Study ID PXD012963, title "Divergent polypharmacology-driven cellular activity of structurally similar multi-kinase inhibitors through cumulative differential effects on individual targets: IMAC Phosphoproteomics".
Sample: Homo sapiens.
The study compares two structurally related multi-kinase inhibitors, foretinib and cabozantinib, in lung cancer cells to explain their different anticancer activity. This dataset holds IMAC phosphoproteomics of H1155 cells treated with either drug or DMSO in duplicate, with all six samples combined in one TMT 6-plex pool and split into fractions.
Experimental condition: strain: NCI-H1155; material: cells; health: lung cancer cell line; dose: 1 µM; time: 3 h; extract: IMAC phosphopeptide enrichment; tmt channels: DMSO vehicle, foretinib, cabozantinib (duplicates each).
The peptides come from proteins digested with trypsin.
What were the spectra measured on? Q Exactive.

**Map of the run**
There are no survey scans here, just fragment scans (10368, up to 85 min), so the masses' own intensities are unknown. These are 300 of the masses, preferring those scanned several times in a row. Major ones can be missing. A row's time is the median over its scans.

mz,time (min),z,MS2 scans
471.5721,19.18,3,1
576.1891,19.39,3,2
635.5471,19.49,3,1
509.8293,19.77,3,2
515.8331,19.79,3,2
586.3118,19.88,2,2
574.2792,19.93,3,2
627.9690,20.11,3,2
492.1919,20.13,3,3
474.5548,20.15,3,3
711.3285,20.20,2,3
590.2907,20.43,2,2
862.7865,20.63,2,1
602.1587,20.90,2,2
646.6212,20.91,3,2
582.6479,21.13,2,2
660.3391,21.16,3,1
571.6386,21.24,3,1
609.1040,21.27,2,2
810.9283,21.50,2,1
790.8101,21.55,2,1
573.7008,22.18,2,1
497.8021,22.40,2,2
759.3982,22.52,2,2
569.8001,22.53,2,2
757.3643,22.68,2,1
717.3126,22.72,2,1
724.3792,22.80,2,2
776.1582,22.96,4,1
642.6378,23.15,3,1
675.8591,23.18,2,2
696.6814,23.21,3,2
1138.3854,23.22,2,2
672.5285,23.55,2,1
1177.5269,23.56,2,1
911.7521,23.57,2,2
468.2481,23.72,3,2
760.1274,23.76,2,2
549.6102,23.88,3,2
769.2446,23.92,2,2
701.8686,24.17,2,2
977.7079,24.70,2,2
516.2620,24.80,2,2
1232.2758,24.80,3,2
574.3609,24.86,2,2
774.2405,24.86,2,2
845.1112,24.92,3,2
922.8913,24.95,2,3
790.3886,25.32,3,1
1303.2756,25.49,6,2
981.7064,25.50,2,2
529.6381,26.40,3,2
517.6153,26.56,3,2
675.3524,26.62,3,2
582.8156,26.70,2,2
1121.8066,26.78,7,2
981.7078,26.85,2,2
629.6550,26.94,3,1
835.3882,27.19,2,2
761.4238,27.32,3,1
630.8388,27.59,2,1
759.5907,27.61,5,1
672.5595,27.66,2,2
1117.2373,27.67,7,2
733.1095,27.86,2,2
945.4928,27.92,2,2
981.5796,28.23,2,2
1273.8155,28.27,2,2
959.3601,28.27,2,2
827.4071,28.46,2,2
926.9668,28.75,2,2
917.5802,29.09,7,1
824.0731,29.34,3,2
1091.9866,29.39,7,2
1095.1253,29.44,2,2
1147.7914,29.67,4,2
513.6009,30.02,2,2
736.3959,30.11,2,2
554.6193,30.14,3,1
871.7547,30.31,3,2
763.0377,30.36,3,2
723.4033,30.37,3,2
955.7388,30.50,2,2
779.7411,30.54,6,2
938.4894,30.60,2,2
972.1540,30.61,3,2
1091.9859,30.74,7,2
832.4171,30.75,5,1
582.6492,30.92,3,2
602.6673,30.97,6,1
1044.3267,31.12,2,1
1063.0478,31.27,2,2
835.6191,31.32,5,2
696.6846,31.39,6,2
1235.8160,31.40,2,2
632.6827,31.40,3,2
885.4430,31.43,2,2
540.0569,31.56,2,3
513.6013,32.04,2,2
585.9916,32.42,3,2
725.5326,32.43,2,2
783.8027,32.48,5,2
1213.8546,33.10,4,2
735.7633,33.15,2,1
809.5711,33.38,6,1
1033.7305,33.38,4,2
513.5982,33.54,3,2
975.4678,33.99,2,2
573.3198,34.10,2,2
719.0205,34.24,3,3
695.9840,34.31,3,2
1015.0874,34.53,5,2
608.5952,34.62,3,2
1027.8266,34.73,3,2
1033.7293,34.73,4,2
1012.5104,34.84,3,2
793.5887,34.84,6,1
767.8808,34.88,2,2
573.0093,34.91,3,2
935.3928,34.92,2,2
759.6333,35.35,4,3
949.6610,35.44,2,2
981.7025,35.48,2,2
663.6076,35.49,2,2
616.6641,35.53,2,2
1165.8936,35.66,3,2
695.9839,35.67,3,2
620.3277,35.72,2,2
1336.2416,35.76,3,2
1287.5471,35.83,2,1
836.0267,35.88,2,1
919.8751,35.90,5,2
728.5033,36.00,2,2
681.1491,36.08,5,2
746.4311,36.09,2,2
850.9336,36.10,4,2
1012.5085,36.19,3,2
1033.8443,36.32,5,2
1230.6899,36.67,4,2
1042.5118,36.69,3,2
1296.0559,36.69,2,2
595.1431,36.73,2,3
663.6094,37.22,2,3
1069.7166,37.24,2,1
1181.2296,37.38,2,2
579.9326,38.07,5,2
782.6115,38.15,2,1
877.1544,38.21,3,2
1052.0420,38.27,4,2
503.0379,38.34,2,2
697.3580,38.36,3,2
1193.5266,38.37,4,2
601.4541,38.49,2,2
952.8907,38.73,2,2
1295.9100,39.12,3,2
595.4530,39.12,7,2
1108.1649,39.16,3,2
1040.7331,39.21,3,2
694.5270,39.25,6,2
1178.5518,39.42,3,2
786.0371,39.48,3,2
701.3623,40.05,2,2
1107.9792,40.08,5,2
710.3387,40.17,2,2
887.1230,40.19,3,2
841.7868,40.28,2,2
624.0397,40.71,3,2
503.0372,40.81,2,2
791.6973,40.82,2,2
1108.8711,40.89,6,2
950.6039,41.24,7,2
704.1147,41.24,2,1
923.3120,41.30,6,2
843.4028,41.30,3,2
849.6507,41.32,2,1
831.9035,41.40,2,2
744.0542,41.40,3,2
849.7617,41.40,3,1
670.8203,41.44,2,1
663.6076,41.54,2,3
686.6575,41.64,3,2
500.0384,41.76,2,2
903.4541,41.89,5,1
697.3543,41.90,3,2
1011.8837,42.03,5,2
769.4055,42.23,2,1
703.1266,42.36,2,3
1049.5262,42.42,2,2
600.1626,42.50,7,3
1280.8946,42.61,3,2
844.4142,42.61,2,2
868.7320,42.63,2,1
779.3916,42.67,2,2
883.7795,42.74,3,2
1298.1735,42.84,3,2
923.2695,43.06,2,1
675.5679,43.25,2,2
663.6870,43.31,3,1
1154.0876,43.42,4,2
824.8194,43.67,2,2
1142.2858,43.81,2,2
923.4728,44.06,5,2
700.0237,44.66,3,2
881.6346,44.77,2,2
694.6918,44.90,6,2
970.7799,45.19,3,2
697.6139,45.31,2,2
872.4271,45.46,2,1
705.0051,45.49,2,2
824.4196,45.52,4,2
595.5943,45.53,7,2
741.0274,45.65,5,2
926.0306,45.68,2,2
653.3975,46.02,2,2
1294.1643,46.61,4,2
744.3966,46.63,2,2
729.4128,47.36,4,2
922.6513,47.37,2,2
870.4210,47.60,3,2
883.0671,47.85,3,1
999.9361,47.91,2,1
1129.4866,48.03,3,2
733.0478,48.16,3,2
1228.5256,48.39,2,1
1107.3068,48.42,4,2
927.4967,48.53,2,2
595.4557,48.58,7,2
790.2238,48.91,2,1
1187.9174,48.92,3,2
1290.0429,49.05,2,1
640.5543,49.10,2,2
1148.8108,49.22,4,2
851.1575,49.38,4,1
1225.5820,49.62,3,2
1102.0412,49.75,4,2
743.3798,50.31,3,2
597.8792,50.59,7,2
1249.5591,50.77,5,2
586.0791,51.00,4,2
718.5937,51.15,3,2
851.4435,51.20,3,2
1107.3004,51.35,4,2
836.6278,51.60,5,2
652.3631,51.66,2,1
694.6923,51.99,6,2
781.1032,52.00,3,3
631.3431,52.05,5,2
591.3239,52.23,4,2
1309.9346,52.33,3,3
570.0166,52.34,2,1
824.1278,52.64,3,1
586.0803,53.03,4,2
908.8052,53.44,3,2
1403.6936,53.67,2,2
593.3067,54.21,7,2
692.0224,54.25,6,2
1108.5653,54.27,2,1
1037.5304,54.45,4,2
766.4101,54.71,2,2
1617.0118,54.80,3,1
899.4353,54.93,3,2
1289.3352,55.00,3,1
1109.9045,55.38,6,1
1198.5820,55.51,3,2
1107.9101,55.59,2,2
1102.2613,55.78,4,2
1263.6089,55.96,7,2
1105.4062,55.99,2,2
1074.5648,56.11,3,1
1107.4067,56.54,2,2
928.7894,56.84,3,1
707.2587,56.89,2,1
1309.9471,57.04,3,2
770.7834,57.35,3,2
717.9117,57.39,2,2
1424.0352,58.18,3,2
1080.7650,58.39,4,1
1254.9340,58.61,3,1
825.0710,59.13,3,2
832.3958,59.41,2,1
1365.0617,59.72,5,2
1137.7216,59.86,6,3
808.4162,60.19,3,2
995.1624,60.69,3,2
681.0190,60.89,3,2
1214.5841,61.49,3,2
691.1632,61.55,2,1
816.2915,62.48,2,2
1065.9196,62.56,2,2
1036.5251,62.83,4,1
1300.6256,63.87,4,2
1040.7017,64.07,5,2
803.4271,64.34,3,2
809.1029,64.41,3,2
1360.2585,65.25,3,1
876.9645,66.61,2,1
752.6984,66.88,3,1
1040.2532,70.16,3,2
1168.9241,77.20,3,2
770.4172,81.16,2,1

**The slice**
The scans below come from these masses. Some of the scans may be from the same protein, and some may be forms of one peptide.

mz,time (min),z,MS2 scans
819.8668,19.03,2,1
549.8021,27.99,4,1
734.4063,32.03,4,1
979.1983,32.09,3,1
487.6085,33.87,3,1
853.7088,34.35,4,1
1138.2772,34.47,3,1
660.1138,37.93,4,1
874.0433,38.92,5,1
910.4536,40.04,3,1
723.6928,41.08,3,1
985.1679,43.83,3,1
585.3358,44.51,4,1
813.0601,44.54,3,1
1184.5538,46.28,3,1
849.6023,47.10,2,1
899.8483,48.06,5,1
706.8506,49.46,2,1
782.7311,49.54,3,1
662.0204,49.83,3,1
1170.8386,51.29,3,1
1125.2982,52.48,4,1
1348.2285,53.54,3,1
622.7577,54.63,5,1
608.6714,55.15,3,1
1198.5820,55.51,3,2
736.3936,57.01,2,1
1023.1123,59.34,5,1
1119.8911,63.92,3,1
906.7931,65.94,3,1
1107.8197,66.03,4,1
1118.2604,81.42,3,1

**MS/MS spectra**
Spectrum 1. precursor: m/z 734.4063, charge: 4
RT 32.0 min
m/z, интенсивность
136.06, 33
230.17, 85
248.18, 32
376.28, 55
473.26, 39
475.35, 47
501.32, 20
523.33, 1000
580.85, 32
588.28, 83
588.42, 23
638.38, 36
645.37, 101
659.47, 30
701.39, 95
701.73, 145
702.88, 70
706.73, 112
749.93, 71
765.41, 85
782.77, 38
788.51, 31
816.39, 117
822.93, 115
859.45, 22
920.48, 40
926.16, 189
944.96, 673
Suggested sequence: [TMT6plex]-QDDIDLQK[TMT6plex]DDEDTREALVK[TMT6plex] selected as M+1, probability 0.90
Source protein: Telomeric repeat-binding factor 2-interacting protein 1 (TERF2IP, Q9NYB0)
Labelled peaks:
* 230.17 = tag ion
* 376.28 = y1
* 473.26 = b2
* 475.35 = y2
* 523.33 = y7(2+)
* 580.85 = y8(2+)
* 588.28 = b3
* 588.42 = y3
* 645.37 = y9(2+)
* 659.47 = y4
* 702.88 = y10(2+)
* 706.73 = y14(3+)
* 765.41 = b9(2+)
* 782.77 = y16(3+)
* 788.51 = y5
* 816.39 = b5
* 822.93 = b10(2+)
* 859.45 = y18(3+)
* 944.96 = b12(2+)

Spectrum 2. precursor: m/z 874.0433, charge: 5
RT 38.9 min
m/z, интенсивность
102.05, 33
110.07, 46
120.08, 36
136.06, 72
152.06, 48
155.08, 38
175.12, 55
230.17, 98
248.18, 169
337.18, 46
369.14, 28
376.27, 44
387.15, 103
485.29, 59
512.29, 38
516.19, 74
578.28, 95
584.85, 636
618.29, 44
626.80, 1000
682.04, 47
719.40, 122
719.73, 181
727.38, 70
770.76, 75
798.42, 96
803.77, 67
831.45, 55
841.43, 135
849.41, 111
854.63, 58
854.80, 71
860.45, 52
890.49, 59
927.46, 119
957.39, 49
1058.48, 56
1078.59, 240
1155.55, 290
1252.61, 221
Suggested sequence: [TMT6plex]-NS[Phospho]PVTK[TMT6plex]TPPRDLPTIPGVTSPSSDEPPMEASQSHLR selected as M+2, probability 0.55; else [TMT6plex]-NSPVTK[TMT6plex]T[Phospho]PPRDLPTIPGVTSPSSDEPPMEASQSHLR selected as M+2, probability 0.25
The site of the modification is ambiguous.
Source protein: Eukaryotic translation initiation factor 4E-binding protein 1 (EIF4EBP1, Q13541), if the peptide is right
Labelled peaks for the first candidate:
* 102.05 = Imm-E
* 110.07 = Imm-H
* 155.08 = PG internal
* 175.12 = y1
* 230.17 = tag ion
* 387.15 = PSSD internal
* 512.29 = y4
* 516.19 = PSSDE internal
* 578.28 = y10(2+)
* 584.85 = b7-98(2+)
* 618.29 = y11-17(2+)
* 626.80 = y11(2+)
* 719.40 = b15(3+)
* 719.73 = b15(3+) iso1
* 727.38 = y6
* 770.76 = b17(3+)
* 798.42 = y7
* 803.77 = b18(3+)
* 927.46 = y8
* 1058.48 = y9
* 1078.59 = b15(2+)
* 1155.55 = y10
* 1252.61 = y11

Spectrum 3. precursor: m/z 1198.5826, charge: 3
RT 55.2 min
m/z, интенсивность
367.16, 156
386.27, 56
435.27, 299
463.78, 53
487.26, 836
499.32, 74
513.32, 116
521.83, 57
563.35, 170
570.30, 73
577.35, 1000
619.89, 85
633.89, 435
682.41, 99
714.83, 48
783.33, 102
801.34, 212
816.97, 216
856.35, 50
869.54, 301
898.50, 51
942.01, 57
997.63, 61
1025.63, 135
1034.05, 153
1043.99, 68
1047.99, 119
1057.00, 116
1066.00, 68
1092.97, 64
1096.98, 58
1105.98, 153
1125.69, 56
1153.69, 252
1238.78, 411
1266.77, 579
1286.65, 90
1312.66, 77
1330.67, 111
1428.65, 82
Suggested sequence: [TMT6plex]-RVVLGDGVQLPPGDYSTT[Phospho]PGGTLFSTT[Phospho]PGGTR selected as M+1, probability 0.75
Source protein: Eukaryotic translation initiation factor 4E-binding protein 1 (EIF4EBP1, Q13541), if the peptide is right
Labelled peaks:
* 367.16 = PPGD internal
* 386.27 = b1
* 435.27 = b6(2+)
* 463.78 = b7(2+)
* 487.26 = y5
* 513.32 = b8(2+)
* 570.30 = y6-98
* 577.35 = b9(2+)
* 633.89 = b10(2+)
* 682.41 = b11(2+)
* 714.83 = y14(2+)
* 816.97 = b14(2+)
* 856.35 = y8
* 869.54 = b6
* 898.50 = b15(2+)
* 942.01 = b16(2+)
* 997.63 = a8
* 1025.63 = b8
* 1034.05 = b18-98(2+)
* 1125.69 = a9
* 1153.69 = b9
* 1238.78 = a10
* 1266.77 = b10
* 1286.65 = b23-18(2+)
* 1330.67 = y14-98
* 1428.65 = y14

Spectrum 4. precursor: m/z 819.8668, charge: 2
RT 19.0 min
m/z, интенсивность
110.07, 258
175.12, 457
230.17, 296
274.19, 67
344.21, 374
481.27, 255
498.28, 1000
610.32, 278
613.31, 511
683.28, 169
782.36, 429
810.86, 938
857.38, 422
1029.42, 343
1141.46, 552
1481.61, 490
Suggested sequence: [TMT6plex]-NHEGDEDDSHVR, probability 0.99
Source protein: E3 ubiquitin-protein ligase CHIP (STUB1, Q9UNE7)
Labelled peaks:
* 110.07 = Imm-H
* 175.12 = y1
* 230.17 = tag ion
* 274.19 = y2
* 344.21 = b1
* 481.27 = b2
* 498.28 = y4
* 610.32 = b3
* 613.31 = y5
* 683.28 = b10(2+)
* 782.36 = b5
* 810.86 = p-18(2+)
* 857.38 = y7
* 1029.42 = y9
* 1141.46 = b8

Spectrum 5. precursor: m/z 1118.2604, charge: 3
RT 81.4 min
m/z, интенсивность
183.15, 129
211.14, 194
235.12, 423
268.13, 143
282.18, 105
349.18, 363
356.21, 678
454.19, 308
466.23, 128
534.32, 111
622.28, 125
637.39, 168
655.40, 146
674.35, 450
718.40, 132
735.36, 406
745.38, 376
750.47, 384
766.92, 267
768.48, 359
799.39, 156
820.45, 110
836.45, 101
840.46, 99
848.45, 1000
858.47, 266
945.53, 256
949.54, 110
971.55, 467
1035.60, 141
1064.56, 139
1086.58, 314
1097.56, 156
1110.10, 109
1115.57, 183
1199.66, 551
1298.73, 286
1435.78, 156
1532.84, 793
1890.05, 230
Suggested sequence: [TMT6plex]-GS[Phospho]PALLPSTPTMPLFPHVLDLLAPLDSSR selected as M+1, probability 0.99
Source protein: Zinc finger CCCH domain-containing protein 7B (ZC3H7B, Q9UGR2)
Labelled peaks:
* 183.15 = LP-28 internal
* 211.14 = LP internal
* 235.12 = PH internal
* 349.18 = y3
* 356.21 = b2-98
* 454.19 = b2
* 622.28 = b4
* 637.39 = b5-98
* 674.35 = y6
* 718.40 = y13(2+)
* 735.36 = b5
* 745.38 = y7
* 750.47 = b6-98
* 766.92 = y14(2+)
* 820.45 = a6
* 840.46 = y15(2+)
* 848.45 = b6
* 858.47 = y8
* 945.53 = y17(2+)
* 971.55 = y9
* 1035.60 = b9-98
* 1086.58 = y10
* 1110.10 = y20(2+)
* 1115.57 = b9-18
* 1199.66 = y11
* 1298.73 = y12
* 1435.78 = y13
* 1532.84 = y14
* 1890.05 = y17

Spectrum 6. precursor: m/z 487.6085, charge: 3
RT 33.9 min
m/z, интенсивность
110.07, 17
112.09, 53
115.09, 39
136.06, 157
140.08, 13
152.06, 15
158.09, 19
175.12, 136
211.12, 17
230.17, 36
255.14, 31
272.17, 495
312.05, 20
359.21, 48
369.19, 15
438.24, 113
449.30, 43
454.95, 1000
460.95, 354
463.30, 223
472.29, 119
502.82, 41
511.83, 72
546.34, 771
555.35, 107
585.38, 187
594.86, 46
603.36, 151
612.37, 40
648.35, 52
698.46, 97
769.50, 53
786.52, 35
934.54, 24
Suggested sequence: [TMT6plex]-ELLLARPS[Phospho]PR, probability 0.99
Source protein: Transmembrane protein 179 (TMEM179, Q6ZVK1)
Labelled peaks:
* 112.09 = Imm-R-17
* 158.09 = y1-17
* 175.12 = y1
* 230.17 = tag ion
* 255.14 = y2-17
* 272.17 = y2
* 359.21 = b1
* 438.24 = y4-98
* 454.95 = p-98(3+)
* 463.30 = b6(2+)
* 472.29 = b2
* 502.82 = b7-18(2+)
* 511.83 = b7(2+)
* 546.34 = b8-98(2+)
* 585.38 = b3
* 594.86 = b9-98(2+)
* 698.46 = b4
* 769.50 = b5

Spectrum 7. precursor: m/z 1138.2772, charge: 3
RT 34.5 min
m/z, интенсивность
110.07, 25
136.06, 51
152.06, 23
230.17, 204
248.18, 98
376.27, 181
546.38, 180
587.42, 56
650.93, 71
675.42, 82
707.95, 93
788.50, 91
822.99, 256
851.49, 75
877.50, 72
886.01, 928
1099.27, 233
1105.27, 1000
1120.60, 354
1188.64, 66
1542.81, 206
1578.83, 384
Suggested sequence: [TMT6plex]-K[TMT6plex]IK[TMT6plex]NENTEGS[Phospho]PQEDGVELEGLK[TMT6plex] selected as M+2, probability 0.99
Source protein: DNA topoisomerase 2-alpha (TOP2A, P11388)
Labelled peaks:
* 230.17 = tag ion
* 376.27 = y1
* 546.38 = y3
* 587.42 = b1
* 650.93 = b5(2+)
* 675.42 = y4
* 707.95 = b6(2+)
* 788.50 = y5
* 822.99 = b8(2+)
* 851.49 = b9(2+)
* 886.01 = b10-98(2+)
* 1120.60 = b14-98(2+)
* 1188.64 = y9
* 1542.81 = y12

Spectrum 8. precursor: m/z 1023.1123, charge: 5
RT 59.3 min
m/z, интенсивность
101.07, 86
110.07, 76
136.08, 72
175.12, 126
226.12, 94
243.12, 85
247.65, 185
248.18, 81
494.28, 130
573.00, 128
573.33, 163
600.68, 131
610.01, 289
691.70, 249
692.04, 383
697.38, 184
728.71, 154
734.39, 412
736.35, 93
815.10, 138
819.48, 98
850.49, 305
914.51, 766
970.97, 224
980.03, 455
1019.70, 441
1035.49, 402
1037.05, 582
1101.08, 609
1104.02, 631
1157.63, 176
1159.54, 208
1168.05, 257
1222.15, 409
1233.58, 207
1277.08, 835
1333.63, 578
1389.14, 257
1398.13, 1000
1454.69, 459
Suggested sequence: [TMT6plex]-K[TMT6plex]C[Carbamidomethyl]LRPEELTNQMNQIEISMQHEQLEESFQELVEDYRR selected as M+3, probability 0.90
Source protein: Histone acetyltransferase type B catalytic subunit (HAT1, O14929)
Labelled peaks:
* 101.07 = Imm-Q
* 110.07 = Imm-H
* 136.08 = Imm-Y
* 175.12 = y1
* 247.65 = y3(2+)
* 494.28 = y3
* 610.01 = b11(3+)
* 691.70 = b13(3+)
* 692.04 = b13(3+) iso1
* 734.39 = b14(3+)
* 736.35 = y17(3+)
* 815.10 = b16(3+)
* 914.51 = b11(2+)
* 970.97 = y15(2+)
* 980.03 = b12(2+)
* 1035.49 = y16(2+)
* 1037.05 = b13(2+)
* 1101.08 = b14(2+)
* 1104.02 = y17(2+)
* 1157.63 = b15(2+)
* 1159.54 = y18-17(2+)
* 1168.05 = y18(2+)
* 1222.15 = b16(2+)
* 1233.58 = y19(2+)
* 1277.08 = y20(2+)
* 1333.63 = y21(2+)
* 1389.14 = y22-18(2+)
* 1454.69 = y23(2+)

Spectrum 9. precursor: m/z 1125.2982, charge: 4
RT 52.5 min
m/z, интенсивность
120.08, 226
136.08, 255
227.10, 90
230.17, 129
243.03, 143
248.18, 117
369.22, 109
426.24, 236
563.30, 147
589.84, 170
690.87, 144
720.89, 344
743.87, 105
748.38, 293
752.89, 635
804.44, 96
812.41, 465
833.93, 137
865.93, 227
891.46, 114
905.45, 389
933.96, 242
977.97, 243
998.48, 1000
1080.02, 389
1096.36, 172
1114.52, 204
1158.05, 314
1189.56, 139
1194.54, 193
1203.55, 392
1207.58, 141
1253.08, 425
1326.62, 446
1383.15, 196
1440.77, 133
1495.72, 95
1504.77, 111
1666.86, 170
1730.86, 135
Suggested sequence: [TMT6plex]-TEFK[TMT6plex]VDSDDQWGEYSC[Carbamidomethyl]VFLPEPM[Oxidation]GTANIQLHGPPR selected as M+3, probability 0.99
Source protein: Basigin (BSG, P35613)
Labelled peaks:
* 120.08 = Imm-F
* 136.08 = Imm-Y
* 227.10 = PE internal
* 230.17 = tag ion
* 369.22 = y3
* 426.24 = y4
* 563.30 = y5
* 589.84 = b6(2+)
* 690.87 = b8(2+)
* 720.89 = y14-64(2+)
* 748.38 = b9(2+)
* 752.89 = y14(2+)
* 804.44 = y7
* 812.41 = b10(2+)
* 833.93 = y16-64(2+)
* 865.93 = y16(2+)
* 905.45 = b11(2+)
* 933.96 = b12(2+)
* 998.48 = b13(2+)
* 1080.02 = b14(2+)
* 1114.52 = b15-18(2+)
* 1194.54 = b16-18(2+)
* 1203.55 = b16(2+)
* 1253.08 = b17(2+)
* 1326.62 = b18(2+)
* 1383.15 = b19(2+)
* 1440.77 = y14-64
* 1504.77 = y14
* 1666.86 = y16-64
* 1730.86 = y16

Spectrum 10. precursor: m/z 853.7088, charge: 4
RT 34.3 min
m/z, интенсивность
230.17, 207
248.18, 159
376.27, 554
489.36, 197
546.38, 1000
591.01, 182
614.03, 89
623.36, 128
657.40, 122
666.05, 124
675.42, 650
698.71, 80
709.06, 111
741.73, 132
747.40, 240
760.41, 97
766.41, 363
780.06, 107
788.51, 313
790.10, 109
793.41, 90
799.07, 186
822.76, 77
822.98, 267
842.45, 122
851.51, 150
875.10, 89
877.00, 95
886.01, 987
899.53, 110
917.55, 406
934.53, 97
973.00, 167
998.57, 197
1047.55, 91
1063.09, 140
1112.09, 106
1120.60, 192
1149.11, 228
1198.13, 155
Suggested sequence: [TMT6plex]-K[TMT6plex]IK[TMT6plex]NENTEGS[Phospho]PQEDGVELEGLK[TMT6plex] selected as M+1, probability 0.98
Source protein: DNA topoisomerase 2-alpha (TOP2A, P11388)
Labelled peaks:
* 230.17 = tag ion
* 376.27 = y1
* 489.36 = y2
* 546.38 = y3
* 657.40 = y4-18
* 675.42 = y4
* 698.71 = b12(3+)
* 741.73 = b13(3+)
* 780.06 = b14(3+)
* 788.51 = y5
* 799.07 = b15(3+)
* 851.51 = b9(2+)
* 875.10 = b17(3+)
* 886.01 = b10-98(2+)
* 899.53 = y6-18
* 917.55 = y6
* 934.53 = b11-98(2+)
* 998.57 = b12-98(2+)
* 1047.55 = b12(2+)
* 1063.09 = b13-98(2+)
* 1112.09 = b13(2+)
* 1120.60 = b14-98(2+)
* 1149.11 = b15-98(2+)

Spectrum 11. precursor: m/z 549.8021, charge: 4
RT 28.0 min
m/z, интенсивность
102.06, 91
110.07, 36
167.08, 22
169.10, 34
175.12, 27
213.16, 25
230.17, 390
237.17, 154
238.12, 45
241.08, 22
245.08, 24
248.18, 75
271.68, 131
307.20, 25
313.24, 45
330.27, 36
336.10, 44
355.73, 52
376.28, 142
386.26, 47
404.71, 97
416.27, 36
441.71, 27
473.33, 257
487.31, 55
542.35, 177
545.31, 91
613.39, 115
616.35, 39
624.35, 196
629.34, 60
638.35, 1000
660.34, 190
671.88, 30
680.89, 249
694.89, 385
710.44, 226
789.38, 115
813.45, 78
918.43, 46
Suggested sequence: [TMT6plex]-VSEDEEK[TMT6plex]LPAS[Phospho]PK[TMT6plex], probability 0.99
Source protein: [F-actin]-monooxygenase MICAL3 (MICAL3, Q7RTP6)
Labelled peaks:
* 102.06 = Imm-E
* 169.10 = PA internal
* 230.17 = tag ion
* 237.17 = y2(2+)
* 245.08 = ED internal
* 271.68 = y3-98(2+)
* 307.20 = y4-98(2+)
* 336.10 = PAS[Phospho] internal
* 355.73 = y5-98(2+)
* 376.28 = y1
* 404.71 = y5(2+)
* 416.27 = b2
* 473.33 = y2
* 487.31 = EK[TMT6plex] internal
* 542.35 = y3-98
* 545.31 = b3
* 613.39 = y4-98
* 616.35 = EEK[TMT6plex] internal
* 629.34 = b7-18(2+)
* 638.35 = b7(2+)
* 660.34 = b4
* 694.89 = b8(2+)
* 710.44 = y5-98
* 789.38 = b5
* 813.45 = b11-98(2+)
* 918.43 = b6

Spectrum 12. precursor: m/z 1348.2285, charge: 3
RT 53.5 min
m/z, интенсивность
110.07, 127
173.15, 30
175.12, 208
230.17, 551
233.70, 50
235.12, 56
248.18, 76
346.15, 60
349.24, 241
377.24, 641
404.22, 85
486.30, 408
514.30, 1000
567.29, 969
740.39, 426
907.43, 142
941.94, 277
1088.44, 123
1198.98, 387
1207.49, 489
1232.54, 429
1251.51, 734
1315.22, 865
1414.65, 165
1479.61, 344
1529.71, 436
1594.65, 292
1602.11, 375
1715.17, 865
Suggested sequence: [TMT6plex]-FHPEPYGLEDDQRS[Phospho]MGYDDLDYGMMSDYGTAR selected as M+2, probability 0.90
Source protein: Catenin delta-1 (CTNND1, O60716)
Labelled peaks:
* 110.07 = Imm-H
* 175.12 = y1
* 230.17 = tag ion
* 235.12 = HP internal
* 349.24 = a1
* 377.24 = b1
* 404.22 = y4
* 486.30 = a2
* 514.30 = b2
* 567.29 = y5
* 740.39 = b4
* 941.94 = b14-98(2+)
* 1207.49 = y21-98(2+)
* 1232.54 = b19-98(2+)
* 1251.51 = y11
* 1529.71 = b11
* 1594.65 = y14

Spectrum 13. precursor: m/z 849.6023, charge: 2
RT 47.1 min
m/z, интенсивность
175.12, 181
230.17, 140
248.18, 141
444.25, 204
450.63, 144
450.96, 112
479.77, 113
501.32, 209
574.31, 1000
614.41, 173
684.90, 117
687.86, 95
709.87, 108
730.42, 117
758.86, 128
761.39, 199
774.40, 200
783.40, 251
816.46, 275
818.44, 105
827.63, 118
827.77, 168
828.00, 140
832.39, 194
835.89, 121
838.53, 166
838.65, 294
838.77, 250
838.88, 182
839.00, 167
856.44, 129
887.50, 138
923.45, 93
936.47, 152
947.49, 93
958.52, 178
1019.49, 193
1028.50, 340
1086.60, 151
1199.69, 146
Suggested sequence: unknown

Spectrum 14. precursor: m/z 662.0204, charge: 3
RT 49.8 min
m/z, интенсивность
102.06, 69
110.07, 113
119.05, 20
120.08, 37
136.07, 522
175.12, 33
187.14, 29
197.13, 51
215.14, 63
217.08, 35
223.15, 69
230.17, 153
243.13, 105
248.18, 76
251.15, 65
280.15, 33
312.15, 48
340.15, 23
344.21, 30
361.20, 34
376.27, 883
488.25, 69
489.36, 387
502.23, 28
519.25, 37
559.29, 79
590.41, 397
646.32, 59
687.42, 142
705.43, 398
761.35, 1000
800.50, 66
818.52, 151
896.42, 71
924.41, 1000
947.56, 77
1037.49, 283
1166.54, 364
Suggested sequence: [TMT6plex]-EEASDYLELDTIK[TMT6plex], probability 0.99
Source protein: Endoplasmin (HSP90B1, P14625)
Labelled peaks:
* 102.06 = Imm-E
* 136.07 = Imm-Y
* 187.14 = TI-28 internal
* 197.13 = TI-18 internal
* 215.14 = TI internal
* 217.08 = DT internal
* 230.17 = tag ion
* 243.13 = LE internal
* 344.21 = y4-18(2+)
* 376.27 = y1
* 488.25 = b2
* 489.36 = y2
* 559.29 = b3
* 590.41 = y3
* 646.32 = b4
* 687.42 = y4-18
* 705.43 = y4
* 761.35 = b5
* 800.50 = y5-18
* 818.52 = y5
* 896.42 = a6
* 924.41 = b6
* 947.56 = y6
* 1037.49 = b7
* 1166.54 = b8

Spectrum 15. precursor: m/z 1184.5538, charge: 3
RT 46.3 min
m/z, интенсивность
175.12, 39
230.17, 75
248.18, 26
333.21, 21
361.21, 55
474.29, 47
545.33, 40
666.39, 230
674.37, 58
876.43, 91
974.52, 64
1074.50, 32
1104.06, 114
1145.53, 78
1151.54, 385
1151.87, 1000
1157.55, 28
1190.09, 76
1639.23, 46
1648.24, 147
Suggested sequence: [TMT6plex]-MLAESDES[Phospho]GDEESVSQTDK[TMT6plex]TELQNTLR selected as M+1, probability 0.85
Source protein: Oxysterol-binding protein 1 (OSBP, P22059)
Labelled peaks:
* 175.12 = y1
* 230.17 = tag ion
* 333.21 = a1
* 361.21 = b1
* 474.29 = b2
* 545.33 = b3
* 666.39 = y9(2+)
* 674.37 = b4
* 876.43 = b6
* 974.52 = y8
* 1074.50 = b8-98
* 1104.06 = y17(2+)
* 1190.09 = y19(2+)

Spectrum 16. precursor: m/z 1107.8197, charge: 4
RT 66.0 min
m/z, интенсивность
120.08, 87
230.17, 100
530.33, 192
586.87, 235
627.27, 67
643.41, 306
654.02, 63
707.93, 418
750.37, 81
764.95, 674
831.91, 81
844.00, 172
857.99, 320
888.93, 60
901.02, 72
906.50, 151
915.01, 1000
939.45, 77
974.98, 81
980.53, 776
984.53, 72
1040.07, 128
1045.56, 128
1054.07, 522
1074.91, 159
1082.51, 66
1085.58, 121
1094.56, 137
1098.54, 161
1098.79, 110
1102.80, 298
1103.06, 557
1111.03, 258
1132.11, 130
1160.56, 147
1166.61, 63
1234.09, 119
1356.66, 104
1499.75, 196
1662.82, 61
Suggested sequence: [TMT6plex]-LTK[TMT6plex]EEILENWNMFVGSQATNYGEDLTK[TMT6plex]NHDEL selected as M+2, probability 0.99
Source protein: Reticulocalbin-1 (RCN1, Q15293)
Labelled peaks:
* 120.08 = Imm-F
* 230.17 = tag ion
* 530.33 = b5(2+)
* 586.87 = b6(2+)
* 627.27 = y5
* 643.41 = b7(2+)
* 707.93 = b8(2+)
* 764.95 = b9(2+)
* 831.91 = y12(2+)
* 857.99 = b10(2+)
* 888.93 = y13(2+)
* 906.50 = b11-17(2+)
* 915.01 = b11(2+)
* 939.45 = y14(2+)
* 974.98 = y15(2+)
* 980.53 = b12(2+)
* 984.53 = y6
* 1045.56 = b13-17(2+)
* 1054.07 = b13(2+)
* 1082.51 = y17(2+)
* 1085.58 = y7
* 1103.06 = p-17(4+)
* 1111.03 = y18(2+)
* 1132.11 = b15(2+)
* 1160.56 = y19(2+)
* 1234.09 = y20(2+)
* 1499.75 = y11
* 1662.82 = y12

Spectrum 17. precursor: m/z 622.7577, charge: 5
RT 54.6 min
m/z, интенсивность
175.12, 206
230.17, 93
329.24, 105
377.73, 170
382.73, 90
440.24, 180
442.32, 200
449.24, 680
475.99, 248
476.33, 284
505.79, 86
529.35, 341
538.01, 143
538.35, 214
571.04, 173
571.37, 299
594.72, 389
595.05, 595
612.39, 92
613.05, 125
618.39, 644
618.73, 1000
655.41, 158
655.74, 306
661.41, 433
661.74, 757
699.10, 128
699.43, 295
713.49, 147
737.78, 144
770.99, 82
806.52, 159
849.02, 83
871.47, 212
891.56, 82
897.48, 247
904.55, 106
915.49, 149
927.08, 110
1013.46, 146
Suggested sequence: [TMT6plex]-VLSTS[Phospho]TDLEAAVADALK[TMT6plex]K[TMT6plex]PVRR selected as M+2, probability 0.45; else [TMT6plex]-VLST[Phospho]STDLEAAVADALK[TMT6plex]K[TMT6plex]PVRR selected as M+2, probability 0.30; else [TMT6plex]-VLSTST[Phospho]DLEAAVADALK[TMT6plex]K[TMT6plex]PVRR selected as M+2, probability 0.20
The site of the modification is ambiguous.
Source protein: CLIP-associating protein 1 (CLASP1, Q7Z460)
Labelled peaks for the first candidate:
* 175.12 = y1
* 230.17 = tag ion
* 329.24 = b1
* 442.32 = b2
* 475.99 = y8(3+)
* 476.33 = y8(3+) iso1
* 529.35 = b3
* 538.01 = y10(3+)
* 538.35 = y10(3+) iso1
* 571.04 = y11(3+)
* 571.37 = y11(3+) iso1
* 594.72 = y12(3+)
* 595.05 = y12(3+) iso1
* 612.39 = b4-18
* 618.39 = y13(3+)
* 618.73 = y13(3+) iso1
* 661.41 = y14(3+)
* 661.74 = y14(3+) iso1
* 699.10 = y15(3+)
* 699.43 = y15(3+) iso1
* 713.49 = y8(2+)
* 770.99 = y9(2+)
* 806.52 = y10(2+)
* 891.56 = y12(2+)
* 915.49 = b7-98
* 927.08 = y13(2+)
* 1013.46 = b7

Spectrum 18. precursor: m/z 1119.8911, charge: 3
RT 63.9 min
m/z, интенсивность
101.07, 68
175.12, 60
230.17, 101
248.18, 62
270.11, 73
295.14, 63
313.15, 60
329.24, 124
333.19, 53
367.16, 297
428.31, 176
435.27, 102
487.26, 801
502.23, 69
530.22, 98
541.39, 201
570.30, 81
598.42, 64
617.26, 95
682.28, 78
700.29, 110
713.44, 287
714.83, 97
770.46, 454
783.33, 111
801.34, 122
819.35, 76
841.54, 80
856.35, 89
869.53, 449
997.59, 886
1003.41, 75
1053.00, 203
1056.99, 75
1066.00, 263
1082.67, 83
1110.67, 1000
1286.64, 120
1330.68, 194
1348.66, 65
Suggested sequence: [TMT6plex]-VVLGDGVQLPPGDYSTTPGGTLFSTT[Phospho]PGGTR selected as M+1, probability 0.90; else [TMT6plex]-VVLGDGVQLPPGDYSTTPGGTLFS[Phospho]TTPGGTR selected as M+1, probability 0.05
The site of the modification is ambiguous.
Source protein: Eukaryotic translation initiation factor 4E-binding protein 1 (EIF4EBP1, Q13541)
Labelled peaks for the first candidate:
* 101.07 = Imm-Q
* 175.12 = y1
* 230.17 = tag ion
* 270.11 = PGD internal
* 313.15 = TPGG internal
* 329.24 = b1
* 333.19 = y3
* 367.16 = PPGD internal
* 428.31 = b2
* 487.26 = y5
* 530.22 = PPGDY internal
* 541.39 = b3
* 570.30 = y6-98
* 598.42 = b4
* 617.26 = PPGDYS internal
* 713.44 = b5
* 714.83 = y14(2+)
* 770.46 = b6
* 856.35 = y8
* 869.53 = b7
* 997.59 = b8
* 1110.67 = b9
* 1330.68 = y14-98

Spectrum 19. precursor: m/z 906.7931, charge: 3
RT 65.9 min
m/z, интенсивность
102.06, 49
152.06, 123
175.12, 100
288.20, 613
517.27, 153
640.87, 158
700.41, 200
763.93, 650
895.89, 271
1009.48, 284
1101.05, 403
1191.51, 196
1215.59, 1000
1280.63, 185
Suggested sequence: [TMT6plex]-EILDESLRLLDEEEATDNDLR selected as M+1, probability 0.90
Source protein: Programmed cell death 6-interacting protein (PDCD6IP, Q8WUM4)
Labelled peaks:
* 102.06 = Imm-E
* 175.12 = y1
* 288.20 = y2
* 517.27 = y4
* 640.87 = b9-18(2+)
* 700.41 = b4
* 763.93 = b11(2+)
* 1009.48 = y17(2+)
* 1101.05 = b17(2+)
* 1191.51 = y10
* 1215.59 = b19(2+)

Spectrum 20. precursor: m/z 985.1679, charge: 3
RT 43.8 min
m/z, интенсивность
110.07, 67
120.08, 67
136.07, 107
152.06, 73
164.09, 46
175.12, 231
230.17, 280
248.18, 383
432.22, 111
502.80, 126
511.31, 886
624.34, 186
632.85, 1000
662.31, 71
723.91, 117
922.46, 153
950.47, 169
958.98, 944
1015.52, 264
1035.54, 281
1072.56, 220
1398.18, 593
Suggested sequence: [TMT6plex]-K[TMT6plex]RYDQDLC[Carbamidomethyl]YTDILFTEQER selected as M+2, probability 0.90
Source protein: 116 kDa U5 small nuclear ribonucleoprotein component (EFTUD2, Q15029)
Labelled peaks:
* 120.08 = Imm-F
* 175.12 = y1
* 230.17 = tag ion
* 432.22 = y3
* 502.80 = b4-17(2+)
* 511.31 = b4(2+)
* 624.34 = b6-17(2+)
* 632.85 = b6(2+)
* 662.31 = y5
* 922.46 = y7
* 950.47 = b11-17(2+)
* 958.98 = b11(2+)
* 1015.52 = b12(2+)
* 1035.54 = y8

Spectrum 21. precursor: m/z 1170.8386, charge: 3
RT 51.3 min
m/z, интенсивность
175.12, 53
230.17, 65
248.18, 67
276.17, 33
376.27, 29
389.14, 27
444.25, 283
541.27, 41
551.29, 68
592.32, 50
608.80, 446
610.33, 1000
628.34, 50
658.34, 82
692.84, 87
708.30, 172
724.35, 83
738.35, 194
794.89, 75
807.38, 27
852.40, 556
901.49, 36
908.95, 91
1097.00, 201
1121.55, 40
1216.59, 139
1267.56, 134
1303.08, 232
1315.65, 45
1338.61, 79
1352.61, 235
Suggested sequence: [TMT6plex]-GREETVAEDVC[Carbamidomethyl]IDLTC[Carbamidomethyl]DSGS[Phospho]QAVPS[Phospho]PATR selected as M+1, probability 0.55; else [TMT6plex]-GREETVAEDVC[Carbamidomethyl]IDLTC[Carbamidomethyl]DS[Phospho]GSQAVPS[Phospho]PATR selected as M+1, probability 0.40
The site of the modification is ambiguous.
Source protein: TP53-binding protein 1 (TP53BP1, Q12888)
Labelled peaks for the first candidate:
* 175.12 = y1
* 230.17 = tag ion
* 276.17 = y2
* 389.14 = C[Carbamidomethyl]ID internal
* 444.25 = y4
* 551.29 = b8(2+)
* 608.80 = b9(2+)
* 610.33 = y6-98
* 658.34 = b10(2+)
* 708.30 = y6
* 738.35 = b11(2+)
* 794.89 = b12(2+)
* 807.38 = y7
* 852.40 = b13(2+)
* 901.49 = b6
* 908.95 = b14(2+)
* 1097.00 = b17(2+)
* 1216.59 = b9
* 1267.56 = b21-98(2+)
* 1303.08 = b22-98(2+)
* 1315.65 = b10
* 1352.61 = b23-98(2+)

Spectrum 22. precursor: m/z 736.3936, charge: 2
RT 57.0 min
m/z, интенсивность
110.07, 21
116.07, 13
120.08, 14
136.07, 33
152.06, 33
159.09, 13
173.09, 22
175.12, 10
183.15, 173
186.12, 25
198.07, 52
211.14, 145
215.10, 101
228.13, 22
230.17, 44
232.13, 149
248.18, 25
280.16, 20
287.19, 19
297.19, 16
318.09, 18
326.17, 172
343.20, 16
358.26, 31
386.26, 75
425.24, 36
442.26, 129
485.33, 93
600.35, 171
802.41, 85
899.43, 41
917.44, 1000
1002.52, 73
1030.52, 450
Suggested sequence: [TMT6plex]-GVVDSDDLPLNV, probability 0.99
Source protein: Endoplasmin (HSP90B1, P14625)
Labelled peaks:
* 183.15 = LP-28 internal
* 211.14 = LP internal
* 215.10 = y2-17
* 228.13 = LN internal
* 230.17 = tag ion
* 232.13 = y2
* 287.19 = b1
* 318.09 = DSD internal
* 326.17 = DLP internal
* 358.26 = a2
* 386.26 = b2
* 425.24 = y4-17
* 442.26 = y4
* 485.33 = b3
* 600.35 = b4
* 802.41 = b6
* 899.43 = b7-18
* 917.44 = b7
* 1002.52 = a8
* 1030.52 = b8

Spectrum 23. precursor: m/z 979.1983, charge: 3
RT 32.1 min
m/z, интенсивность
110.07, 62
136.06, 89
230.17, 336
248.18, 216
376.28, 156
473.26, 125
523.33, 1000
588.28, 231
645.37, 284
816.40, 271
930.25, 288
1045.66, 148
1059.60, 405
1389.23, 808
Suggested sequence: [TMT6plex]-QDDIDLQK[TMT6plex]DDEDTREALVK[TMT6plex] selected as M+2, probability 0.90
Source protein: Telomeric repeat-binding factor 2-interacting protein 1 (TERF2IP, Q9NYB0)
Labelled peaks:
* 230.17 = tag ion
* 376.28 = y1
* 473.26 = b2
* 523.33 = y7(2+)
* 588.28 = b3
* 645.37 = y9(2+)
* 816.40 = b5
* 1045.66 = y7
* 1059.60 = y14(2+)

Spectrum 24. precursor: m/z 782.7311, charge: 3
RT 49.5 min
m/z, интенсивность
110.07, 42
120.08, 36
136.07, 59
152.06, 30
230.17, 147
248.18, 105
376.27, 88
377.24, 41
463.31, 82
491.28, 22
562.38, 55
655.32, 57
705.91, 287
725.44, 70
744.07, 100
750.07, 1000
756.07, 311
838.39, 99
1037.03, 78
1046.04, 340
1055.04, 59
Suggested sequence: [TMT6plex]-FNS[Phospho]YDISRDTLYVSK[TMT6plex], probability 0.98
Source protein: DENN domain-containing protein 5A (DENND5A, Q6IQ26)
Labelled peaks:
* 120.08 = Imm-F
* 230.17 = tag ion
* 376.27 = y1
* 377.24 = b1
* 463.31 = y2
* 491.28 = b2
* 562.38 = y3
* 655.32 = b9-98(2+)
* 705.91 = y10(2+)
* 725.44 = y4
* 750.07 = p-98(3+)
* 838.39 = b5-98

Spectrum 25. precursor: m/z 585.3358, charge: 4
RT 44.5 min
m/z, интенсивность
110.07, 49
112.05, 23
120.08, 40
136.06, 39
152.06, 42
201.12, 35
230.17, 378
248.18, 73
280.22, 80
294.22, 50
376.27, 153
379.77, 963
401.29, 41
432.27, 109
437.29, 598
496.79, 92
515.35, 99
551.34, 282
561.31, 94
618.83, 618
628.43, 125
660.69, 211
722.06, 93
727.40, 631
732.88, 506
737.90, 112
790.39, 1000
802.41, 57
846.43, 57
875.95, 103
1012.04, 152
Suggested sequence: [TMT6plex]-K[TMT6plex]FEEEDLDDILRK[TMT6plex] selected as M+1, probability 0.99
Source protein: Probable JmjC domain-containing histone demethylation protein 2C (JMJD1C, Q15652)
Labelled peaks:
* 120.08 = Imm-F
* 230.17 = tag ion
* 294.22 = b1(2+)
* 376.27 = y1
* 379.77 = y4(2+)
* 432.27 = b3(2+)
* 437.29 = y5(2+)
* 496.79 = b4(2+)
* 515.35 = y2-17
* 551.34 = y7(2+)
* 561.31 = b5(2+)
* 618.83 = b6(2+)
* 628.43 = y3-17
* 732.88 = b8(2+)
* 737.90 = y10(2+)
* 790.39 = b9(2+)
* 802.41 = y11(2+)
* 875.95 = y12(2+)

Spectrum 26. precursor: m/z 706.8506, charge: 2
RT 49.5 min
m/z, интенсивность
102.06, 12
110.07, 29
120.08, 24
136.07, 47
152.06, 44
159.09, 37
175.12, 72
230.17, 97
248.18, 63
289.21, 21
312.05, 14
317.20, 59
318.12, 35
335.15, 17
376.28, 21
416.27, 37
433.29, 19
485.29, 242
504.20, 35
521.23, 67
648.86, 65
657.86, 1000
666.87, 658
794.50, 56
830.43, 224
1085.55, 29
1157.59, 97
Suggested sequence: [TMT6plex]-SVS[Phospho]PLVWC[Carbamidomethyl]R, probability 0.99
Source protein: SLAIN motif-containing protein 2 (SLAIN2, Q9P270)
Labelled peaks:
* 159.09 = Imm-W
* 175.12 = y1
* 230.17 = tag ion
* 289.21 = a1
* 317.20 = b1
* 318.12 = y2-17
* 335.15 = y2
* 416.27 = b2
* 485.29 = b3-98
* 504.20 = y3-17
* 521.23 = y3
* 657.86 = p-98(2+)
* 794.50 = b6-98
* 830.43 = y6

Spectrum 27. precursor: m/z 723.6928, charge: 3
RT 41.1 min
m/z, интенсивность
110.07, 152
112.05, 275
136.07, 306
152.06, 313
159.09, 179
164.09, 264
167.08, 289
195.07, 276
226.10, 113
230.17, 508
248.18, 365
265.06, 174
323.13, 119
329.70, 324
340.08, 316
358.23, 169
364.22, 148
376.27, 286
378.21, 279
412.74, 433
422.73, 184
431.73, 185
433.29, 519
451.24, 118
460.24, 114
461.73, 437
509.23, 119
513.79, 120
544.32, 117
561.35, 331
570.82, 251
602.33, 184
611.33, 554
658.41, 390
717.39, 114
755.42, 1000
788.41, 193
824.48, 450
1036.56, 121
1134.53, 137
Suggested sequence: [TMT6plex]-GAPSS[Phospho]PATGVLPS[Phospho]PQGK[TMT6plex], probability 0.75; else [TMT6plex]-GAPS[Phospho]SPATGVLPS[Phospho]PQGK[TMT6plex], probability 0.20
The site of the modification is ambiguous.
Source protein: Nucleoporin NUP188 (NUP188, Q5SRE5)
Labelled peaks for the first candidate:
* 230.17 = tag ion
* 265.06 = S[Phospho]P internal
* 329.70 = y4(2+)
* 358.23 = b2
* 364.22 = y5-98(2+)
* 376.27 = y1
* 412.74 = y6-98(2+)
* 433.29 = y2
* 461.73 = y6(2+)
* 544.32 = y3-17
* 561.35 = y3
* 611.33 = b5-98
* 658.41 = y4
* 824.48 = y6-98
* 1036.56 = b10-98
* 1134.53 = b10

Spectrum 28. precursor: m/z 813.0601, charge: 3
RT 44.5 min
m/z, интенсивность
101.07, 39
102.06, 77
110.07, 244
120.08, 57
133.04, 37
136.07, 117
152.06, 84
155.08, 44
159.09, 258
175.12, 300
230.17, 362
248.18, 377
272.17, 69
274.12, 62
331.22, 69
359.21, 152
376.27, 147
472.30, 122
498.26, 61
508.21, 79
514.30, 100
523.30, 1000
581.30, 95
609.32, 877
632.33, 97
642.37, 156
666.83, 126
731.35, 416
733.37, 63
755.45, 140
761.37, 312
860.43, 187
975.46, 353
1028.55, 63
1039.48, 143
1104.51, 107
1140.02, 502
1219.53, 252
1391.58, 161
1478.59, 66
Suggested sequence: [TMT6plex]-ELC[Carbamidomethyl]EVDEDGDSWLQVTRR selected as M+1, probability 0.99
Source protein: Nucleoporin NUP188 (NUP188, Q5SRE5)
Labelled peaks:
* 101.07 = Imm-Q
* 102.06 = Imm-E
* 133.04 = Imm-C(cam)
* 159.09 = Imm-W
* 175.12 = y1
* 230.17 = tag ion
* 274.12 = LC[Carbamidomethyl] internal
* 331.22 = y2
* 359.21 = b1
* 472.30 = b2
* 514.30 = y4-17
* 523.30 = y8(2+)
* 609.32 = y10(2+)
* 632.33 = b3
* 642.37 = y5-17
* 666.83 = y11(2+)
* 731.35 = y12(2+)
* 733.37 = a4
* 755.45 = y6-17
* 761.37 = b4
* 860.43 = b5
* 975.46 = b6
* 1028.55 = y8-17
* 1039.48 = y17(2+)
* 1104.51 = b7
* 1219.53 = b8
* 1391.58 = b10

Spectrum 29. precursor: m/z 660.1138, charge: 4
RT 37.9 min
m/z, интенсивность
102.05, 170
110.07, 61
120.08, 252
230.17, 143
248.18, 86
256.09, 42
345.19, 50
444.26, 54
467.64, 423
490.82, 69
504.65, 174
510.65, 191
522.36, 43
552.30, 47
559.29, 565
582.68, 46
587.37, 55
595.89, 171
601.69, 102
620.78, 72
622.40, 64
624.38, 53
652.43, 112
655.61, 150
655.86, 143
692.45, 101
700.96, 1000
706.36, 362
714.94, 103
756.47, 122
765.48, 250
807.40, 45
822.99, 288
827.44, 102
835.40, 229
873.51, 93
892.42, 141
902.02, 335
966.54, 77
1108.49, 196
Suggested sequence: [TMT6plex]-DVDFEGTDEPIFGK[TMT6plex]K[TMT6plex]PR, probability 0.99
Source protein: Exosome RNA helicase MTR4 (MTREX, P42285)
Labelled peaks:
* 102.05 = Imm-E
* 120.08 = Imm-F
* 230.17 = tag ion
* 345.19 = b1
* 444.26 = b2
* 467.64 = y8(3+)
* 510.65 = y9(3+)
* 522.36 = y5(2+)
* 559.29 = b3
* 582.68 = y11(3+)
* 587.37 = y6-17(2+)
* 595.89 = y6(2+)
* 601.69 = y12(3+)
* 652.43 = y7(2+)
* 655.61 = p-18(4+)
* 655.86 = p-17(4+)
* 692.45 = y8-17(2+)
* 700.96 = y8(2+)
* 706.36 = b4
* 756.47 = y9-18(2+)
* 765.48 = y9(2+)
* 822.99 = y10(2+)
* 835.40 = b5
* 873.51 = y11(2+)
* 892.42 = b6
* 902.02 = y12(2+)
* 966.54 = y13(2+)
* 1108.49 = b8

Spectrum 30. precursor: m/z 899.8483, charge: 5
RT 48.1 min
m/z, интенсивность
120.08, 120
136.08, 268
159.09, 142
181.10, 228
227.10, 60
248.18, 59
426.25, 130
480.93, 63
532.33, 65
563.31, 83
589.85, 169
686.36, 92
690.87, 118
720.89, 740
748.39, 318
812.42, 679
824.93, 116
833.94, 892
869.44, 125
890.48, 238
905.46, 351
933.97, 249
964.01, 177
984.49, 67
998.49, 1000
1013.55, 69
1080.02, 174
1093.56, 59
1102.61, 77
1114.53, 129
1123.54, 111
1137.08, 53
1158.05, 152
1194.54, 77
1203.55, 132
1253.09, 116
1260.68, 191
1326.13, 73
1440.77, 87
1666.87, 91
Suggested sequence: [TMT6plex]-TEFK[TMT6plex]VDSDDQWGEYSC[Carbamidomethyl]VFLPEPM[Oxidation]GTANIQLHGPPR, probability 0.90
Source protein: Basigin (BSG, P35613)
Labelled peaks:
* 120.08 = Imm-F
* 136.08 = Imm-Y
* 159.09 = Imm-W
* 227.10 = PE internal
* 426.25 = y4
* 532.33 = b5(2+)
* 563.31 = y5
* 589.85 = b6(2+)
* 690.87 = b8(2+)
* 748.39 = b9(2+)
* 812.42 = b10(2+)
* 905.46 = b11(2+)
* 933.97 = b12(2+)
* 998.49 = b13(2+)
* 1080.02 = b14(2+)
* 1102.61 = y10
* 1114.53 = b15-18(2+)
* 1123.54 = b15(2+)
* 1194.54 = b16-18(2+)
* 1203.55 = b16(2+)
* 1253.09 = b17(2+)
* 1260.68 = y12
* 1440.77 = y14-64
* 1666.87 = y16-64

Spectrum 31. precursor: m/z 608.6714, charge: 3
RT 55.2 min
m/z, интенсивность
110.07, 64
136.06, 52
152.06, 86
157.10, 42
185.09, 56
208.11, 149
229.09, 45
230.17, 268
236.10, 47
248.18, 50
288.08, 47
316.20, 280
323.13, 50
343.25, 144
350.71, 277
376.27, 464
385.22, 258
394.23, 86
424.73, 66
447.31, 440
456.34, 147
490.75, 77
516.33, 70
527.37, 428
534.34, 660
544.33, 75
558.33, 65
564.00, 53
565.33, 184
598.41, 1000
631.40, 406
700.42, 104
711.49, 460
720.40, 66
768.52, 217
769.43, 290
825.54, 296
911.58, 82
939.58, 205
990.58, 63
Suggested sequence: [TMT6plex]-LLAALGGNSS[Phospho]PSAK[TMT6plex], probability 0.98
Source protein: Large ribosomal subunit protein P2 (RPLP2, P05387)
Labelled peaks:
* 157.10 = PS-28 internal
* 185.09 = PS internal
* 229.09 = GGN internal
* 230.17 = tag ion
* 316.20 = y4(2+)
* 343.25 = b1
* 350.71 = y5-98(2+)
* 376.27 = y1
* 394.23 = y6-98(2+)
* 447.31 = y2
* 456.34 = b2
* 516.33 = y3-18
* 527.37 = b3
* 534.34 = y3
* 598.41 = b4
* 631.40 = y4
* 700.42 = y5-98
* 711.49 = b5
* 768.52 = b6
* 825.54 = b7
* 911.58 = a8
* 939.58 = b8

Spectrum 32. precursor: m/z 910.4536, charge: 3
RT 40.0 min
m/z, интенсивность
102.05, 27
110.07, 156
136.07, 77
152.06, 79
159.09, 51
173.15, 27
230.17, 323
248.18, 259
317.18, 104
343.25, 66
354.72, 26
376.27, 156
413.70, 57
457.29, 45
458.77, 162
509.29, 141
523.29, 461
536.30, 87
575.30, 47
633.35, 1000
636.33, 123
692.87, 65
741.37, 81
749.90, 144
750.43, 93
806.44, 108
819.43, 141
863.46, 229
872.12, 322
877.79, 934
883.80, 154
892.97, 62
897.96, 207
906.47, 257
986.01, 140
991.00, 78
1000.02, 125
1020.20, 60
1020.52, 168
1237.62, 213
Suggested sequence: [TMT6plex]-LNHRPS[Phospho]EPELNLNSWPC[Carbamidomethyl]K[TMT6plex], probability 0.99
Source protein: Phosphatase and actin regulator 4 (PHACTR4, Q8IZ21)
Labelled peaks:
* 102.05 = Imm-E
* 110.07 = Imm-H
* 159.09 = Imm-W
* 230.17 = tag ion
* 317.18 = y3(2+)
* 343.25 = b1
* 376.27 = y1
* 457.29 = b2
* 458.77 = b6-98(2+)
* 523.29 = b7-98(2+)
* 536.30 = y2
* 633.35 = y3
* 636.33 = b9-98(2+)
* 692.87 = b10-98(2+)
* 749.90 = b11-98(2+)
* 806.44 = b12-98(2+)
* 819.43 = y4
* 863.46 = b13-98(2+)
* 877.79 = p-98(3+)
* 906.47 = y5
* 1000.02 = b15-98(2+)
* 1020.52 = y6

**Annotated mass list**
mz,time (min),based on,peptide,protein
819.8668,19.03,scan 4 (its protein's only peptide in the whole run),[TMT6plex]-NHEGDEDDSHVR,STUB1 (rests on one peptide)
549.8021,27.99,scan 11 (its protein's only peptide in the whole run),[TMT6plex]-VSEDEEK[TMT6plex]LPAS[Phospho]PK[TMT6plex],MICAL3 (rests on one peptide)
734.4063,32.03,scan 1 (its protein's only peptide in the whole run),[TMT6plex]-QDDIDLQK[TMT6plex]DDEDTREALVK[TMT6plex] selected as M+1,TERF2IP (rests on one peptide)
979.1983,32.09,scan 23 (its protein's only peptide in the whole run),[TMT6plex]-QDDIDLQK[TMT6plex]DDEDTREALVK[TMT6plex] selected as M+2,TERF2IP (rests on one peptide)
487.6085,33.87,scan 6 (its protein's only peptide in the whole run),[TMT6plex]-ELLLARPS[Phospho]PR,TMEM179 (rests on one peptide)
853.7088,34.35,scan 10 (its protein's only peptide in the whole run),[TMT6plex]-K[TMT6plex]IK[TMT6plex]NENTEGS[Phospho]PQEDGVELEGLK[TMT6plex] selected as M+1,TOP2A (rests on one peptide)
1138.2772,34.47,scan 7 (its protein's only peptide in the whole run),[TMT6plex]-K[TMT6plex]IK[TMT6plex]NENTEGS[Phospho]PQEDGVELEGLK[TMT6plex] selected as M+2,TOP2A (rests on one peptide)
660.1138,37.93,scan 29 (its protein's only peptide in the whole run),[TMT6plex]-DVDFEGTDEPIFGK[TMT6plex]K[TMT6plex]PR,MTREX (rests on one peptide)
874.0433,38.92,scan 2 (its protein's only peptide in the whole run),[TMT6plex]-NS[Phospho]PVTK[TMT6plex]TPPRDLPTIPGVTSPSSDEPPMEASQSHLR selected as M+2 (uncertain),"EIF4EBP1, if the peptide is right (rests on one peptide)"
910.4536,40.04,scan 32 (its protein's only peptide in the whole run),[TMT6plex]-LNHRPS[Phospho]EPELNLNSWPC[Carbamidomethyl]K[TMT6plex],PHACTR4 (rests on one peptide)
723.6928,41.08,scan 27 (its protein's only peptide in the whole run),[TMT6plex]-GAPSS[Phospho]PATGVLPS[Phospho]PQGK[TMT6plex] (site uncertain),NUP188 (rests on one peptide)
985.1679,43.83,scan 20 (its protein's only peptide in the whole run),[TMT6plex]-K[TMT6plex]RYDQDLC[Carbamidomethyl]YTDILFTEQER selected as M+2,EFTUD2 (rests on one peptide)
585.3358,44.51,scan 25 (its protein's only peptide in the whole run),[TMT6plex]-K[TMT6plex]FEEEDLDDILRK[TMT6plex] selected as M+1,JMJD1C (rests on one peptide)
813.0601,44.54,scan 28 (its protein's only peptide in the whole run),[TMT6plex]-ELC[Carbamidomethyl]EVDEDGDSWLQVTRR selected as M+1,NUP188 (rests on one peptide)
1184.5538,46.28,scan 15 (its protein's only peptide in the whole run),[TMT6plex]-MLAESDES[Phospho]GDEESVSQTDK[TMT6plex]TELQNTLR selected as M+1,OSBP (rests on one peptide)
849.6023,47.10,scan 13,no label,-
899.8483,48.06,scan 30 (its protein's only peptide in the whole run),[TMT6plex]-TEFK[TMT6plex]VDSDDQWGEYSC[Carbamidomethyl]VFLPEPM[Oxidation]GTANIQLHGPPR,BSG (rests on one peptide)
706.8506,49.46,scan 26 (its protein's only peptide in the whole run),[TMT6plex]-SVS[Phospho]PLVWC[Carbamidomethyl]R,SLAIN2 (rests on one peptide)
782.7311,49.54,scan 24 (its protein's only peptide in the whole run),[TMT6plex]-FNS[Phospho]YDISRDTLYVSK[TMT6plex],DENND5A (rests on one peptide)
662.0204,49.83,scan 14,[TMT6plex]-EEASDYLELDTIK[TMT6plex],HSP90B1
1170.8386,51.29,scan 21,[TMT6plex]-GREETVAEDVC[Carbamidomethyl]IDLTC[Carbamidomethyl]DSGS[Phospho]QAVPS[Phospho]PATR selected as M+1 (site uncertain),TP53BP1
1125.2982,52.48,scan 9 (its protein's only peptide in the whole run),[TMT6plex]-TEFK[TMT6plex]VDSDDQWGEYSC[Carbamidomethyl]VFLPEPM[Oxidation]GTANIQLHGPPR selected as M+3,BSG (rests on one peptide)
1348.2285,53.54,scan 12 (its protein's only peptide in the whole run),[TMT6plex]-FHPEPYGLEDDQRS[Phospho]MGYDDLDYGMMSDYGTAR selected as M+2,CTNND1 (rests on one peptide)
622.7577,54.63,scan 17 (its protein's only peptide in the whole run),[TMT6plex]-VLSTS[Phospho]TDLEAAVADALK[TMT6plex]K[TMT6plex]PVRR selected as M+2 (site uncertain),CLASP1 (rests on one peptide)
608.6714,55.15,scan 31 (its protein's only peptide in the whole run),[TMT6plex]-LLAALGGNSS[Phospho]PSAK[TMT6plex],RPLP2 (rests on one peptide)
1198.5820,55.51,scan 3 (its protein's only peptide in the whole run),[TMT6plex]-RVVLGDGVQLPPGDYSTT[Phospho]PGGTLFSTT[Phospho]PGGTR selected as M+1 (uncertain),"EIF4EBP1, if the peptide is right (rests on one peptide)"
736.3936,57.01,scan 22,[TMT6plex]-GVVDSDDLPLNV,HSP90B1
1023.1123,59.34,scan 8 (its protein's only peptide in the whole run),[TMT6plex]-K[TMT6plex]C[Carbamidomethyl]LRPEELTNQMNQIEISMQHEQLEESFQELVEDYRR selected as M+3,HAT1 (rests on one peptide)
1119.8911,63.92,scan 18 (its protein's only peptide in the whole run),[TMT6plex]-VVLGDGVQLPPGDYSTTPGGTLFSTT[Phospho]PGGTR selected as M+1 (site uncertain),EIF4EBP1 (rests on one peptide)
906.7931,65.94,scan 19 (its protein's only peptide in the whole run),[TMT6plex]-EILDESLRLLDEEEATDNDLR selected as M+1,PDCD6IP (rests on one peptide)
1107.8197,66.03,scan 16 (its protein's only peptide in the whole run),[TMT6plex]-LTK[TMT6plex]EEILENWNMFVGSQATNYGEDLTK[TMT6plex]NHDEL selected as M+2,RCN1 (rests on one peptide)
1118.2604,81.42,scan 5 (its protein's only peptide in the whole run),[TMT6plex]-GS[Phospho]PALLPSTPTMPLFPHVLDLLAPLDSSR selected as M+1,ZC3H7B (rests on one peptide)

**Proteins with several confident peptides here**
- Scans 14 and 22: 2 peptides of Endoplasmin (HSP90B1, P14625). These scans cover residues 253-265 and 435-446 of its 803 residues.
- Scans 27 and 28: 2 peptides of Nucleoporin NUP188 (NUP188, Q5SRE5). These scans cover residues 1292-1309 and 1705-1721 of its 1749 residues.